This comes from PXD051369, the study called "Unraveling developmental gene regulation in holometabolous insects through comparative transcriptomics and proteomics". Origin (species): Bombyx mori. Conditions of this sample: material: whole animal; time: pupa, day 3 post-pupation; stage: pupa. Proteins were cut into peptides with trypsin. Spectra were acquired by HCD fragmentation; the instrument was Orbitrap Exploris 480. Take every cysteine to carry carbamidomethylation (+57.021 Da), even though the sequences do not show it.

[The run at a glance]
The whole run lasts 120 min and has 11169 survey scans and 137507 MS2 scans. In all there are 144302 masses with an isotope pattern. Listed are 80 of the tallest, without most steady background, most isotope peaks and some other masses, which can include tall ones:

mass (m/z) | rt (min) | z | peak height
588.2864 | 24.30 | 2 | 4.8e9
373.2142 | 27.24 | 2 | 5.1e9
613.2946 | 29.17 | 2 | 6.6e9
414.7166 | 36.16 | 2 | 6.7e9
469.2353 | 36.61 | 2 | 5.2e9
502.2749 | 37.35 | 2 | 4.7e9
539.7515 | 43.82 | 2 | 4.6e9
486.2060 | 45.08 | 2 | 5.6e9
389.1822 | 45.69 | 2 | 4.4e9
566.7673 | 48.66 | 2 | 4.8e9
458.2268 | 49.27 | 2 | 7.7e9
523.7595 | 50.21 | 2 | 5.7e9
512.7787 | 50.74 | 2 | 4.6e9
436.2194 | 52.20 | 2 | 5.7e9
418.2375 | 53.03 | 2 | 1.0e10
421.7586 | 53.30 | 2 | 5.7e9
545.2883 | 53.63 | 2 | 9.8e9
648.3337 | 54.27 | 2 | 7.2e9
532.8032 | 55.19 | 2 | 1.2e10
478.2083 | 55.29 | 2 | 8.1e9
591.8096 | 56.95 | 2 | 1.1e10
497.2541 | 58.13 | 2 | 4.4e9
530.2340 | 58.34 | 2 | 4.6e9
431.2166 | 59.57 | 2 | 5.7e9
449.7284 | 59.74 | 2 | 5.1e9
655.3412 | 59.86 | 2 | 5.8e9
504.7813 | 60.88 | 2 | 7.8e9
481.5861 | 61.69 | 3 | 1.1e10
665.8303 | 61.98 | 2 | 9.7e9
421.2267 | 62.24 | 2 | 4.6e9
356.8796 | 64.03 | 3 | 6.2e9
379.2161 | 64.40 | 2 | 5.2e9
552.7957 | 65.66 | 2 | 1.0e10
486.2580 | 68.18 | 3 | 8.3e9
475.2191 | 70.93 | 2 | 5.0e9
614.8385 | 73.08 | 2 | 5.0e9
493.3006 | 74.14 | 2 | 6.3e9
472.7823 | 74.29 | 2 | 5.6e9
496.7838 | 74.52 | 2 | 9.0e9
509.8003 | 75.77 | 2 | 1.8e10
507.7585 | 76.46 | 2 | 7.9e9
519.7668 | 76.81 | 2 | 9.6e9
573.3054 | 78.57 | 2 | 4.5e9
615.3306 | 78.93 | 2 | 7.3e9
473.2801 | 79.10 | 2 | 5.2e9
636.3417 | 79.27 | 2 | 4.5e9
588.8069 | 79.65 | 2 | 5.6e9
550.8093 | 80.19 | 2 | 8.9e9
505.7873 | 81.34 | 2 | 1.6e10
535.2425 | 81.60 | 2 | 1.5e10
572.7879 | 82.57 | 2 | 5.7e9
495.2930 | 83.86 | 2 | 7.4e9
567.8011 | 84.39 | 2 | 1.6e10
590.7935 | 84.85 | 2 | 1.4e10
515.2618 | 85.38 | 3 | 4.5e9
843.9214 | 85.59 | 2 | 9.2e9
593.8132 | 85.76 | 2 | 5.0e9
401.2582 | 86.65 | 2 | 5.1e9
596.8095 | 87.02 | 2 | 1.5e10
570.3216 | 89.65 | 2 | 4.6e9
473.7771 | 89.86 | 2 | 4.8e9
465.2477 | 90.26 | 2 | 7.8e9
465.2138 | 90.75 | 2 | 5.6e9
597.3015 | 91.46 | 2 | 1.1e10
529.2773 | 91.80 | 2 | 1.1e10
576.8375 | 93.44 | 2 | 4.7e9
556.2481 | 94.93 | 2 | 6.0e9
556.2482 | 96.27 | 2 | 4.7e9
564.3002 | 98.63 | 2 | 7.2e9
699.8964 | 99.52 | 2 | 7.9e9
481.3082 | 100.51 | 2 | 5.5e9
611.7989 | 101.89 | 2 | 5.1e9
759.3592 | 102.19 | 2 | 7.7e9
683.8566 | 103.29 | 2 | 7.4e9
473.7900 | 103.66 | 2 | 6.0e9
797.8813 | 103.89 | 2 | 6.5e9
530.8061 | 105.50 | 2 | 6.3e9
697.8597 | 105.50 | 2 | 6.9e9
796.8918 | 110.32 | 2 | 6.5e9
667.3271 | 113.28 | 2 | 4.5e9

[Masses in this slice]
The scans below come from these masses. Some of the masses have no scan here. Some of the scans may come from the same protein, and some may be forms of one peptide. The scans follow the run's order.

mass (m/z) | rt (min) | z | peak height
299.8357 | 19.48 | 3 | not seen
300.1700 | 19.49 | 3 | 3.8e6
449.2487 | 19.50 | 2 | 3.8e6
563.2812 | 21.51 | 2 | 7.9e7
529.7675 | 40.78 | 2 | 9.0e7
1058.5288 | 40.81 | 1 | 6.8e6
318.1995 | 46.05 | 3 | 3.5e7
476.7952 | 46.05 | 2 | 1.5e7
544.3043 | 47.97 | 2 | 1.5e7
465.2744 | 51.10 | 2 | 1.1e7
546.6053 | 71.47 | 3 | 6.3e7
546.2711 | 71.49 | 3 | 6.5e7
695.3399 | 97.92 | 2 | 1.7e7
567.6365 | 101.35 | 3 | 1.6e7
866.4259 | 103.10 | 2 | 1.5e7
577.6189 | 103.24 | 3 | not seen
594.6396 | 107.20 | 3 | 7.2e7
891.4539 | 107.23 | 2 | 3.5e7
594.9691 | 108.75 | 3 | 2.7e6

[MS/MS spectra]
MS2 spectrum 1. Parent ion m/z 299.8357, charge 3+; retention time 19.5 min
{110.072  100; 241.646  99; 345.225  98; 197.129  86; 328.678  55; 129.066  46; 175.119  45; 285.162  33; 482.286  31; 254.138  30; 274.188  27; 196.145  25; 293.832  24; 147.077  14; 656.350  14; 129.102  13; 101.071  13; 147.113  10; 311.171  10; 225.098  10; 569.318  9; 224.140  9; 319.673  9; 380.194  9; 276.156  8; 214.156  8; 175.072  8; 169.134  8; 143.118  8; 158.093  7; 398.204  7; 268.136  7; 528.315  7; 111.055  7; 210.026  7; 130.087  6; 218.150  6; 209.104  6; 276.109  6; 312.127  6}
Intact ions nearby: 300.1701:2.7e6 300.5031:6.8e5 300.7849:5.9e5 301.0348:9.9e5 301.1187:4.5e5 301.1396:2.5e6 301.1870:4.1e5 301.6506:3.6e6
Proposed sequence: QISSHAVR (prob. 99%)
From: 4-hydroxyphenylpyruvate dioxygenase (A0A8R2G765)
Fragment annotation:
mz,ion
175.119,y1
274.188,y2
345.225,y3
482.286,y4
241.646,y4²⁺
569.318,y5
285.162,y5²⁺
656.350,y6
328.678,y6²⁺
158.093,y1-NH3
276.156,y5-H2O²⁺
319.673,y6-H2O²⁺
224.140,b2-H2O
311.171,b3-H2O
398.204,b4-H2O
268.136,b5-H2O²⁺
101.071,a1
214.156,a2
293.832,p-H2O³⁺
147.077,internal-SS-CO
175.072,internal-SS
209.104,internal-HA
225.098,internal-SH
110.072,H immonium

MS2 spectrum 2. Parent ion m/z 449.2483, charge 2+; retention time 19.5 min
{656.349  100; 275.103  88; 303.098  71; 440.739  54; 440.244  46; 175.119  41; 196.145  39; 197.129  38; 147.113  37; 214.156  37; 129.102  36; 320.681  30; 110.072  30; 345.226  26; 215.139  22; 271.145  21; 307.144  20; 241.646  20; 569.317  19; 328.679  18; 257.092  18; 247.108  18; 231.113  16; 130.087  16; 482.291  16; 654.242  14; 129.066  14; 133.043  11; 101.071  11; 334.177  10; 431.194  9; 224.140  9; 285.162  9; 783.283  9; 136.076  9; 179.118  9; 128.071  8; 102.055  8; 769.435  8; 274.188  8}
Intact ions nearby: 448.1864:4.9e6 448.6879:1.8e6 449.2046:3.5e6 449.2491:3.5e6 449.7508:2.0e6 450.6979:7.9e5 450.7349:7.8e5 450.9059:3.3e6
Same neutral mass as scan 1, in a different charge state and at about the same time. Recurring here: that scan's y1, y2, y3, y4²⁺, y5, y5²⁺, y6 and y6²⁺.
Proposed sequence: QISSHAVR (prob. 99%)
From: 4-hydroxyphenylpyruvate dioxygenase (A0A8R2G765)
Fragment annotation:
mz,ion
175.119,y1
274.188,y2
345.226,y3
241.646,y4²⁺
569.317,y5
285.162,y5²⁺
656.349,y6
328.679,y6²⁺
769.435,y7
224.140,b2-H2O
101.071,a1
214.156,a2
440.244,p-H2O²⁺
440.739,p-NH3²⁺
110.072,H immonium

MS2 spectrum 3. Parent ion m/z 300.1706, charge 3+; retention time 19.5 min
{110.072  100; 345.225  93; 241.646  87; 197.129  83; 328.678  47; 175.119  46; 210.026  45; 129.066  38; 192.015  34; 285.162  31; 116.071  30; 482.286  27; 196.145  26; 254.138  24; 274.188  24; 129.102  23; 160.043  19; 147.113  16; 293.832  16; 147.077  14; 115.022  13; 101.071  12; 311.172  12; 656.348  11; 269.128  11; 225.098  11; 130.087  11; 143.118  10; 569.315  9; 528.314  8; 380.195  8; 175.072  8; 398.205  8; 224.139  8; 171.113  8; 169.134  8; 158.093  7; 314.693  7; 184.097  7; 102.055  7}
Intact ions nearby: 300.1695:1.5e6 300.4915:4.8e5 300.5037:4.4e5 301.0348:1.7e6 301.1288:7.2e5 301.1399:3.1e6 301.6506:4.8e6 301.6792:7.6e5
Proposed sequence: QISSHAVR isolated at M+1 (prob. 99%)
From: 4-hydroxyphenylpyruvate dioxygenase (A0A8R2G765)
Fragment annotation:
mz,ion
175.119,y1
274.188,y2
345.225,y3
482.286,y4
241.646,y4²⁺
569.315,y5
285.162,y5²⁺
656.348,y6
328.678,y6²⁺
158.093,y1-NH3
224.139,b2-H2O
311.172,b3-H2O
398.205,b4-H2O
101.071,a1
293.832,p-H2O³⁺
143.118,internal-AV-CO
147.077,internal-SS-CO
171.113,internal-AV
175.072,internal-SS
225.098,internal-SH
110.072,H immonium

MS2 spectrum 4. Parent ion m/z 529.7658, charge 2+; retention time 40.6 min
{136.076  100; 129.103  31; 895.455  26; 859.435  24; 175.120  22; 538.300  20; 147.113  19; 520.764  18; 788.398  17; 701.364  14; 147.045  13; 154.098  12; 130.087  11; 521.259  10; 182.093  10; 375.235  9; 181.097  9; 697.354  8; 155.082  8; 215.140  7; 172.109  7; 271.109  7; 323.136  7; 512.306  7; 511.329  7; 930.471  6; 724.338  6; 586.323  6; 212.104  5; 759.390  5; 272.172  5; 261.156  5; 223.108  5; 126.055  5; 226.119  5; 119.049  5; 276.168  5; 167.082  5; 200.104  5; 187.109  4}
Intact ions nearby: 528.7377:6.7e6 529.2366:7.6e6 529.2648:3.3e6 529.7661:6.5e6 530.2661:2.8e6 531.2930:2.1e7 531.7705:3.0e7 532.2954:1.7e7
Proposed sequence: QAASYYVTR (prob. 99%)
From: 4-hydroxyphenylpyruvate dioxygenase (A0A8R2G765)
Fragment annotation:
mz,ion
175.120,y1
276.168,y2
375.235,y3
538.300,y4
701.364,y5
788.398,y6
859.435,y7
930.471,y8
200.104,b2
182.093,b2-H2O
172.109,a2
520.764,p-H2O²⁺
521.259,p-NH3²⁺
136.076,Y immonium

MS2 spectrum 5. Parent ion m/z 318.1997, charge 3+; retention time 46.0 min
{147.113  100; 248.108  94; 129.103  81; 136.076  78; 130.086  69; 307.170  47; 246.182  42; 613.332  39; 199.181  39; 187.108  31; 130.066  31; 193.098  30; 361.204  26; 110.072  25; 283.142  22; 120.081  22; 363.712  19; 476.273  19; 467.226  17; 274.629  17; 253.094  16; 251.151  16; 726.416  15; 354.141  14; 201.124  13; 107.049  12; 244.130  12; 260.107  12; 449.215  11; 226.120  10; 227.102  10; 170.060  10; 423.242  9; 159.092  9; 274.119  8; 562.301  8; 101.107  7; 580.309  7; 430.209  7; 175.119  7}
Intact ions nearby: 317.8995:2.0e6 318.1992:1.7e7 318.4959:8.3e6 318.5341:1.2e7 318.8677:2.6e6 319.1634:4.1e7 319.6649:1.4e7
Proposed sequence: IILHDTIK (prob. 99%)
From: Synaptobrevin homolog YKT6 (101736850, A0A8R2AP62)
Fragment annotation:
mz,ion
147.113,y1
476.273,y4
613.332,y5
307.170,y5²⁺
726.416,y6
363.712,y6²⁺
129.103,y1-H2O
130.086,y1-NH3
199.181,a2
354.141,internal-HDT
467.226,internal-LHDT
101.107,K immonium
110.072,H immonium

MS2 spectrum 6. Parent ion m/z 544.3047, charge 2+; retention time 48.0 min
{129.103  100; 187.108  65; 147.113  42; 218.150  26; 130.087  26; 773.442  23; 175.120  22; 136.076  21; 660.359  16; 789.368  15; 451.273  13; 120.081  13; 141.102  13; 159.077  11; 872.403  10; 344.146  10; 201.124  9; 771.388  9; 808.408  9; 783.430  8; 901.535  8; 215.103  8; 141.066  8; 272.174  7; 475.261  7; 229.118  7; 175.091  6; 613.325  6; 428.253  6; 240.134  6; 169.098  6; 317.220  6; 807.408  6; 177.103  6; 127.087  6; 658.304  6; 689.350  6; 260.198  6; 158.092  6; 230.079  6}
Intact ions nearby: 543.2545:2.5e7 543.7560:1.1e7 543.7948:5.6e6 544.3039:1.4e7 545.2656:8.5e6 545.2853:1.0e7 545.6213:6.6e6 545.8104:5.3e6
Proposed sequence: GEKLDDLVAK (prob. 99%)
From: Synaptobrevin homolog YKT6 (101736850, A0A8R2AP62)
Fragment annotation:
mz,ion
147.113,y1
218.150,y2
317.220,y3
660.359,y6
773.442,y7
901.535,y8
451.273,y8²⁺
428.253,b4
658.304,b6
771.388,b7
129.103,y1-H2O
130.087,y1-NH3
201.124,y2-NH3
159.077,a2
344.146,internal-LDD

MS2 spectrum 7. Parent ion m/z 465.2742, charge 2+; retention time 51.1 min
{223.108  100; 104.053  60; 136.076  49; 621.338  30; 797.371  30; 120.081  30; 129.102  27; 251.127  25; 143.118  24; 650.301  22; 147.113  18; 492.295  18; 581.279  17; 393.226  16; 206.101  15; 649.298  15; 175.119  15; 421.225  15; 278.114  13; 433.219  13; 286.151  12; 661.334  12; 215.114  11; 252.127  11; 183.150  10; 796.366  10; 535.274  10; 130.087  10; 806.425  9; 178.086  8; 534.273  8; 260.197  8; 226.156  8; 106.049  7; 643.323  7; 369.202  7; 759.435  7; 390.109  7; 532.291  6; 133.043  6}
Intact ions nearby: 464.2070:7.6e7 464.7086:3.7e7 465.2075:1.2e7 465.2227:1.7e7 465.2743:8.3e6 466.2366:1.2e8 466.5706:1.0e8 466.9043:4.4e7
Proposed sequence: GINNASILK (prob. 90%)
From: Synaptobrevin homolog YKT6 (101736850, A0A8R2AP62)
Fragment annotation:
mz,ion
147.113,y1
260.197,y2
759.435,y7
129.102,y1-H2O
130.087,y1-NH3
143.118,a2

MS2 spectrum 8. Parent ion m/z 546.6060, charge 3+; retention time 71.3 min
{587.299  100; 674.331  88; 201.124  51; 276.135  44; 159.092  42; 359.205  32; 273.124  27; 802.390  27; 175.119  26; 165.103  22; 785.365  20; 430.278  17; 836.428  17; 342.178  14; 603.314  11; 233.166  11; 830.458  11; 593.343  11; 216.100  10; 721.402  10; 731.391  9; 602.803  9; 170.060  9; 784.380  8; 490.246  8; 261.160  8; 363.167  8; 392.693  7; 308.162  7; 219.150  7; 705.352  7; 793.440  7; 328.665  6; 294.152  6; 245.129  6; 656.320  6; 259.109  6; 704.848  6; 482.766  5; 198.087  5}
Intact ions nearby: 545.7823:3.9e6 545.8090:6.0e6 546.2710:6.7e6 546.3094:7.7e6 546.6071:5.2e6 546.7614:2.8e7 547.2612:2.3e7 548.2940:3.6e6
Proposed sequence: DLWEEKDQYGVVR isolated at M+1 (prob. 99%)
From: 4-hydroxyphenylpyruvate dioxygenase (A0A8R2G765)
Fragment annotation:
mz,ion
175.119,y1
430.278,y4
593.343,y5
721.402,y6
836.428,y7
482.766,y8²⁺
704.848,y11²⁺
602.803,y10-H2O²⁺
201.124,a2
159.092,W immonium
705.352,y11²⁺ iso1

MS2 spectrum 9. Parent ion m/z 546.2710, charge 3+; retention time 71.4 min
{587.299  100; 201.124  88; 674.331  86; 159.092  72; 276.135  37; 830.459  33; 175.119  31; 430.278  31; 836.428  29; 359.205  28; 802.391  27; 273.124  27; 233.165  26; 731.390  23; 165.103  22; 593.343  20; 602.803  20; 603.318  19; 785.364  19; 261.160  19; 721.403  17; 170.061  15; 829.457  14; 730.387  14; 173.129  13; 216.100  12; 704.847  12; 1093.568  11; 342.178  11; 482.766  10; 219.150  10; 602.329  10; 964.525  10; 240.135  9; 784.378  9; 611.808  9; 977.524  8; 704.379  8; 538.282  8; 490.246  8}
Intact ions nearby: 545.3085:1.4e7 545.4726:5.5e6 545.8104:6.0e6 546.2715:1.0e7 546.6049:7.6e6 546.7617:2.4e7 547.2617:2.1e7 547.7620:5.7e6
Proposed sequence: DLWEEKDQYGVVR (prob. 99%)
From: 4-hydroxyphenylpyruvate dioxygenase (A0A8R2G765)
Fragment annotation:
mz,ion
175.119,y1
430.278,y4
593.343,y5
721.403,y6
836.428,y7
964.525,y8
482.766,y8²⁺
1093.568,y9
611.808,y10²⁺
704.847,y11²⁺
704.379,y6-NH3
538.282,y9-H2O²⁺
602.803,y10-H2O²⁺
201.124,a2
159.092,W immonium
Looks chimeric with: LFVQDLQAR (2+), giving b2 261.160, y5 602.329, b5 603.318, y6 730.387, y7 829.457

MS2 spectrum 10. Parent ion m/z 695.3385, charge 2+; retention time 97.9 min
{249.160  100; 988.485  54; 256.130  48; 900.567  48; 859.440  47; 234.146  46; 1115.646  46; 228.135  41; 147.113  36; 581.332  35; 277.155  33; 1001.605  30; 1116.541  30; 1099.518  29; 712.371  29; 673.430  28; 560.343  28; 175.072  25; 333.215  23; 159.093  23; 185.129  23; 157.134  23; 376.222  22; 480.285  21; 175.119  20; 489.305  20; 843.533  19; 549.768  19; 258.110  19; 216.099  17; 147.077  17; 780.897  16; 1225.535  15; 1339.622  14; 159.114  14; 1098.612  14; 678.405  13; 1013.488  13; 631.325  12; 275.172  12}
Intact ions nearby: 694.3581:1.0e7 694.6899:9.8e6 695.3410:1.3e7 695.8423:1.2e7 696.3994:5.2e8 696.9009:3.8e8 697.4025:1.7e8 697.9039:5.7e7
Proposed sequence: SSVQEFMTFVSK (prob. 99%)
From: Synaptobrevin homolog YKT6 (101736850, A0A8R2AP62)
Fragment annotation:
mz,ion
147.113,y1
234.146,y2
333.215,y3
480.285,y4
581.332,y5
712.371,y6
859.440,y7
988.485,y8
1116.541,y9
175.072,b2
1099.518,y9-NH3
549.768,y9-H2O²⁺
256.130,b3-H2O
147.077,a2
228.135,internal-VQ
258.110,internal-QE

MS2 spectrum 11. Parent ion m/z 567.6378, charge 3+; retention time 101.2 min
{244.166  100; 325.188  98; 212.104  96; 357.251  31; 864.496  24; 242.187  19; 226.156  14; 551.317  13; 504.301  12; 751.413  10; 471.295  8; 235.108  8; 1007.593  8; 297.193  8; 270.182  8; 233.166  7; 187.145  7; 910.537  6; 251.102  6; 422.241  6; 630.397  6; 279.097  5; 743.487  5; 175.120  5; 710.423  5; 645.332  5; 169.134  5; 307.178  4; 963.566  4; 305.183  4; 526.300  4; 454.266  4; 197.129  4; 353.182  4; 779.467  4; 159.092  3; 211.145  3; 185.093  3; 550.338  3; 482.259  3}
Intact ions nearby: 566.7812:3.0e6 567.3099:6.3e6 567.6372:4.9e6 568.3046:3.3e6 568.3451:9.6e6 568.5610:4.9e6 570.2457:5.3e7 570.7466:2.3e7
Proposed sequence: ESTIDFPSLALHLEK isolated at M+1 (prob. 80%)
From: Synaptobrevin homolog YKT6 (101736850, A0A8R2AP62), if the peptide is right
Fragment annotation:
mz,ion
526.300,y4
710.423,y6
910.537,y8
1007.593,y9
504.301,y9²⁺

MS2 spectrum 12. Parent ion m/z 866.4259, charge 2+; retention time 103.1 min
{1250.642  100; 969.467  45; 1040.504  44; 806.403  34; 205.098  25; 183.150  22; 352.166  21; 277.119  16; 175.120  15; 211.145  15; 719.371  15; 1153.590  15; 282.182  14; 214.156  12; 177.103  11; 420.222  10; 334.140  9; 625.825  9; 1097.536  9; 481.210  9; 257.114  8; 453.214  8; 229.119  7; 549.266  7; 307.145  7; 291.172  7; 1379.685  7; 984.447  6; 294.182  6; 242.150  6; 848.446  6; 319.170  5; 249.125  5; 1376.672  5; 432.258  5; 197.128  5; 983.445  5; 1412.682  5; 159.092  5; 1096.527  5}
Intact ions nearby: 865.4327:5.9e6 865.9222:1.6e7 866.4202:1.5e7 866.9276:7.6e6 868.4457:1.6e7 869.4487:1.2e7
Proposed sequence: FGFEPLAYSGLETGSR isolated at M+1 (prob. 99%)
From: 4-hydroxyphenylpyruvate dioxygenase (A0A8R2G765)
Fragment annotation:
mz,ion
175.120,y1
319.170,y3
420.222,y4
549.266,y5
719.371,y7
806.403,y8
969.467,y9
1040.504,y10
1153.590,y11
1250.642,y12
625.825,y12²⁺
1379.685,y13
205.098,b2
352.166,b3
481.210,b4
1412.682,b13
177.103,a2
453.214,a4
183.150,internal-PL-CO
211.145,internal-PL
249.125,internal-FE-CO
277.119,internal-FE
282.182,internal-PLA
334.140,internal-GFE

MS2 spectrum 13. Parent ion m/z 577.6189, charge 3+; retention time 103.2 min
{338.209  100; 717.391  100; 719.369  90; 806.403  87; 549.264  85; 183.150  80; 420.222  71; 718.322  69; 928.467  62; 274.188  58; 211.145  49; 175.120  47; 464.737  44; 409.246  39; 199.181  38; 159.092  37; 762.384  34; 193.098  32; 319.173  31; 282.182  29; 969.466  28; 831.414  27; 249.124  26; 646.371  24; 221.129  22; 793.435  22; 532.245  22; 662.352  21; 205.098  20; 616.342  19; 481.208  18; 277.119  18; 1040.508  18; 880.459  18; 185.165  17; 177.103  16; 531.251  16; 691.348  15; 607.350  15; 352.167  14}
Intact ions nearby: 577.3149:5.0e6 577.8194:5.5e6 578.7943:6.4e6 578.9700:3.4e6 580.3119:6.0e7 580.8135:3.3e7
Proposed sequence: FGFEPLAYSGLETGSR (prob. 99%)
From: 4-hydroxyphenylpyruvate dioxygenase (A0A8R2G765)
Fragment annotation:
mz,ion
175.120,y1
319.173,y3
420.222,y4
549.264,y5
662.352,y6
719.369,y7
806.403,y8
969.466,y9
1040.508,y10
205.098,b2
352.167,b3
481.208,b4
691.348,b6
762.384,b7
531.251,y5-H2O
177.103,a2
183.150,internal-PL-CO
211.145,internal-PL
249.124,internal-FE-CO
277.119,internal-FE
282.182,internal-PLA

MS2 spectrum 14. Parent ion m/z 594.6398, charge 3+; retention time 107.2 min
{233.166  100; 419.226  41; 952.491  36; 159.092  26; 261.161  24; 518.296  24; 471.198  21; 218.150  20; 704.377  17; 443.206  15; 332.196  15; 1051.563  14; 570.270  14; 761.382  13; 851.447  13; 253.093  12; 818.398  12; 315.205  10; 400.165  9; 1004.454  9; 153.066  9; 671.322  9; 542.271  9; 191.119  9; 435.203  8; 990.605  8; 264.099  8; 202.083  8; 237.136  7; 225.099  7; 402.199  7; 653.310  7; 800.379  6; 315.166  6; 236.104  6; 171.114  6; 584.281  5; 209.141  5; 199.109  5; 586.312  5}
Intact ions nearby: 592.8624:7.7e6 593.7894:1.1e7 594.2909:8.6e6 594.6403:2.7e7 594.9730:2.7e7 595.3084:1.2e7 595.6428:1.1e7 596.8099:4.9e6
Proposed sequence: FLAFDHVTFWVSNAK (prob. 99%)
From: 4-hydroxyphenylpyruvate dioxygenase (A0A8R2G765)
Fragment annotation:
mz,ion
218.150,y2
419.226,y4
518.296,y5
704.377,y6
851.447,y7
952.491,y8
1051.563,y9
761.382,y13²⁺
261.161,b2
332.196,b3
818.398,b14²⁺
315.166,y3-NH3
402.199,y4-NH3
233.166,a2
202.083,internal-SN
209.141,internal-HV-CO
225.099,internal-DH-CO
237.136,internal-HV
253.093,internal-DH
400.165,internal-FDH
435.203,internal-TFW
471.198,internal-AFDH
159.092,W immonium

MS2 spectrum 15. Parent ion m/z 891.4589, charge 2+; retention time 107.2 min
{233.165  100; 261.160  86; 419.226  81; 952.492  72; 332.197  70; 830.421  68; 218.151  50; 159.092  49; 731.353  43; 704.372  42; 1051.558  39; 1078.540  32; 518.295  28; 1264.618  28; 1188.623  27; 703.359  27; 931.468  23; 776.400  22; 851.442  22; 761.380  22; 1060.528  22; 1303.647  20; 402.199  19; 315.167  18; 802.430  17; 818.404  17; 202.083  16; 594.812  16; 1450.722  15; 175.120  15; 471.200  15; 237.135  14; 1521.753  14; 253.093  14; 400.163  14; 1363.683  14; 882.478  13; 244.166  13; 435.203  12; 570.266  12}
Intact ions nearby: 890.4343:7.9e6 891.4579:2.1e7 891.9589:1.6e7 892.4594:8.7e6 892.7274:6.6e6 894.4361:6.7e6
Same neutral mass as scan 14, in a different charge state and at about the same time. Recurring here: that scan's y2, y4, y5, y6, y7, y8, y9 and y13²⁺.
Proposed sequence: FLAFDHVTFWVSNAK (prob. 99%)
From: 4-hydroxyphenylpyruvate dioxygenase (A0A8R2G765)
Fragment annotation:
mz,ion
218.151,y2
419.226,y4
518.295,y5
704.372,y6
851.442,y7
952.492,y8
1051.558,y9
1188.623,y10
594.812,y10²⁺
1303.647,y11
1521.753,y13
761.380,y13²⁺
261.160,b2
332.197,b3
731.353,b6
830.421,b7
931.468,b8
1078.540,b9
1264.618,b10
1363.683,b11
1450.722,b12
818.404,b14²⁺
315.167,y3-NH3
402.199,y4-NH3
1060.528,b9-H2O
233.165,a2
703.359,a6
802.430,a7
202.083,internal-SN
237.135,internal-HV
253.093,internal-DH
400.163,internal-FDH
435.203,internal-TFW
471.200,internal-AFDH
159.092,W immonium

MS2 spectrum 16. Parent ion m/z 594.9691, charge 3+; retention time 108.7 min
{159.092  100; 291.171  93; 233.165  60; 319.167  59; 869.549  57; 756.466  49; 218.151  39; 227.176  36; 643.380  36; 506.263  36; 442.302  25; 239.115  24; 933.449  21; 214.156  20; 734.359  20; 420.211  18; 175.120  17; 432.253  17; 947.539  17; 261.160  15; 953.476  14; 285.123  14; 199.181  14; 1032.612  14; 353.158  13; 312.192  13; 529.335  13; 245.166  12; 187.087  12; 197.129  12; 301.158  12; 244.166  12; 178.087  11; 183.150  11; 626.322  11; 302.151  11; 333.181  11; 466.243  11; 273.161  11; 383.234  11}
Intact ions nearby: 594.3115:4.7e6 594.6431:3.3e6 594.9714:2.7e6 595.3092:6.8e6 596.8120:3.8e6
Proposed sequence: FLAFDHVTFWVSN[+0.9840]AK (prob. 50%)
From: 4-hydroxyphenylpyruvate dioxygenase (A0A8R2G765), if the peptide is right
Fragment annotation:
mz,ion
218.151,y2
333.181,y3
420.211,y4
953.476,y8
261.160,b2
466.243,b8²⁺
233.165,a2
159.092,W immonium

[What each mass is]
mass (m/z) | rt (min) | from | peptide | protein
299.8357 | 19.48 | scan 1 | QISSHAVR | 4-hydroxyphenylpyruvate dioxygenase (A0A8R2G765)
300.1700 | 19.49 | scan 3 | QISSHAVR isolated at M+1 | 4-hydroxyphenylpyruvate dioxygenase (A0A8R2G765)
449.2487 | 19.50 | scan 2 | QISSHAVR | 4-hydroxyphenylpyruvate dioxygenase (A0A8R2G765)
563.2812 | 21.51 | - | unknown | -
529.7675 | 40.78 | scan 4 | QAASYYVTR | 4-hydroxyphenylpyruvate dioxygenase (A0A8R2G765)
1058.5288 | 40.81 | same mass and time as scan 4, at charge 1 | QAASYYVTR | 4-hydroxyphenylpyruvate dioxygenase (A0A8R2G765)
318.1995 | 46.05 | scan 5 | IILHDTIK | Synaptobrevin homolog YKT6 (A0A8R2AP62)
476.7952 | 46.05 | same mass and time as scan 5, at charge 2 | IILHDTIK | Synaptobrevin homolog YKT6 (A0A8R2AP62)
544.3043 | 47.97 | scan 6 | GEKLDDLVAK | Synaptobrevin homolog YKT6 (A0A8R2AP62)
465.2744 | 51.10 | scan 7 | GINNASILK | Synaptobrevin homolog YKT6 (A0A8R2AP62)
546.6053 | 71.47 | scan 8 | DLWEEKDQYGVVR isolated at M+1 | 4-hydroxyphenylpyruvate dioxygenase (A0A8R2G765)
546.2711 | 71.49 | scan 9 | DLWEEKDQYGVVR | 4-hydroxyphenylpyruvate dioxygenase (A0A8R2G765)
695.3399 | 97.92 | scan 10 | SSVQEFMTFVSK | Synaptobrevin homolog YKT6 (A0A8R2AP62)
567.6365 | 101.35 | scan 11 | ESTIDFPSLALHLEK isolated at M+1 (uncertain) | Synaptobrevin homolog YKT6 (A0A8R2AP62), if the peptide is right
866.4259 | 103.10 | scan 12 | FGFEPLAYSGLETGSR isolated at M+1 | 4-hydroxyphenylpyruvate dioxygenase (A0A8R2G765)
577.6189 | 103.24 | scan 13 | FGFEPLAYSGLETGSR | 4-hydroxyphenylpyruvate dioxygenase (A0A8R2G765)
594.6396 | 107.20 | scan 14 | FLAFDHVTFWVSNAK | 4-hydroxyphenylpyruvate dioxygenase (A0A8R2G765)
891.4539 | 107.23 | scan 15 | FLAFDHVTFWVSNAK | 4-hydroxyphenylpyruvate dioxygenase (A0A8R2G765)
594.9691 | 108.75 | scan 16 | FLAFDHVTFWVSN[+0.9840]AK (only a guess) | 4-hydroxyphenylpyruvate dioxygenase (A0A8R2G765), if the peptide is right

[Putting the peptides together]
- Scans 1, 2, 3, 4, 8, 9, 12, 13, 14 and 15: 5 peptides of 4-hydroxyphenylpyruvate dioxygenase (A0A8R2G765). These scans cover residues 16-63 and 120-132 of its 380 residues. Scan 16 may belong here too.
- Scans 5, 6, 7 and 10: 4 peptides of Synaptobrevin homolog YKT6 (101736850, A0A8R2AP62). These scans cover residues 13-21, 35-46, 152-159 and 165-174 of its 198 residues. Scan 11 may belong here too.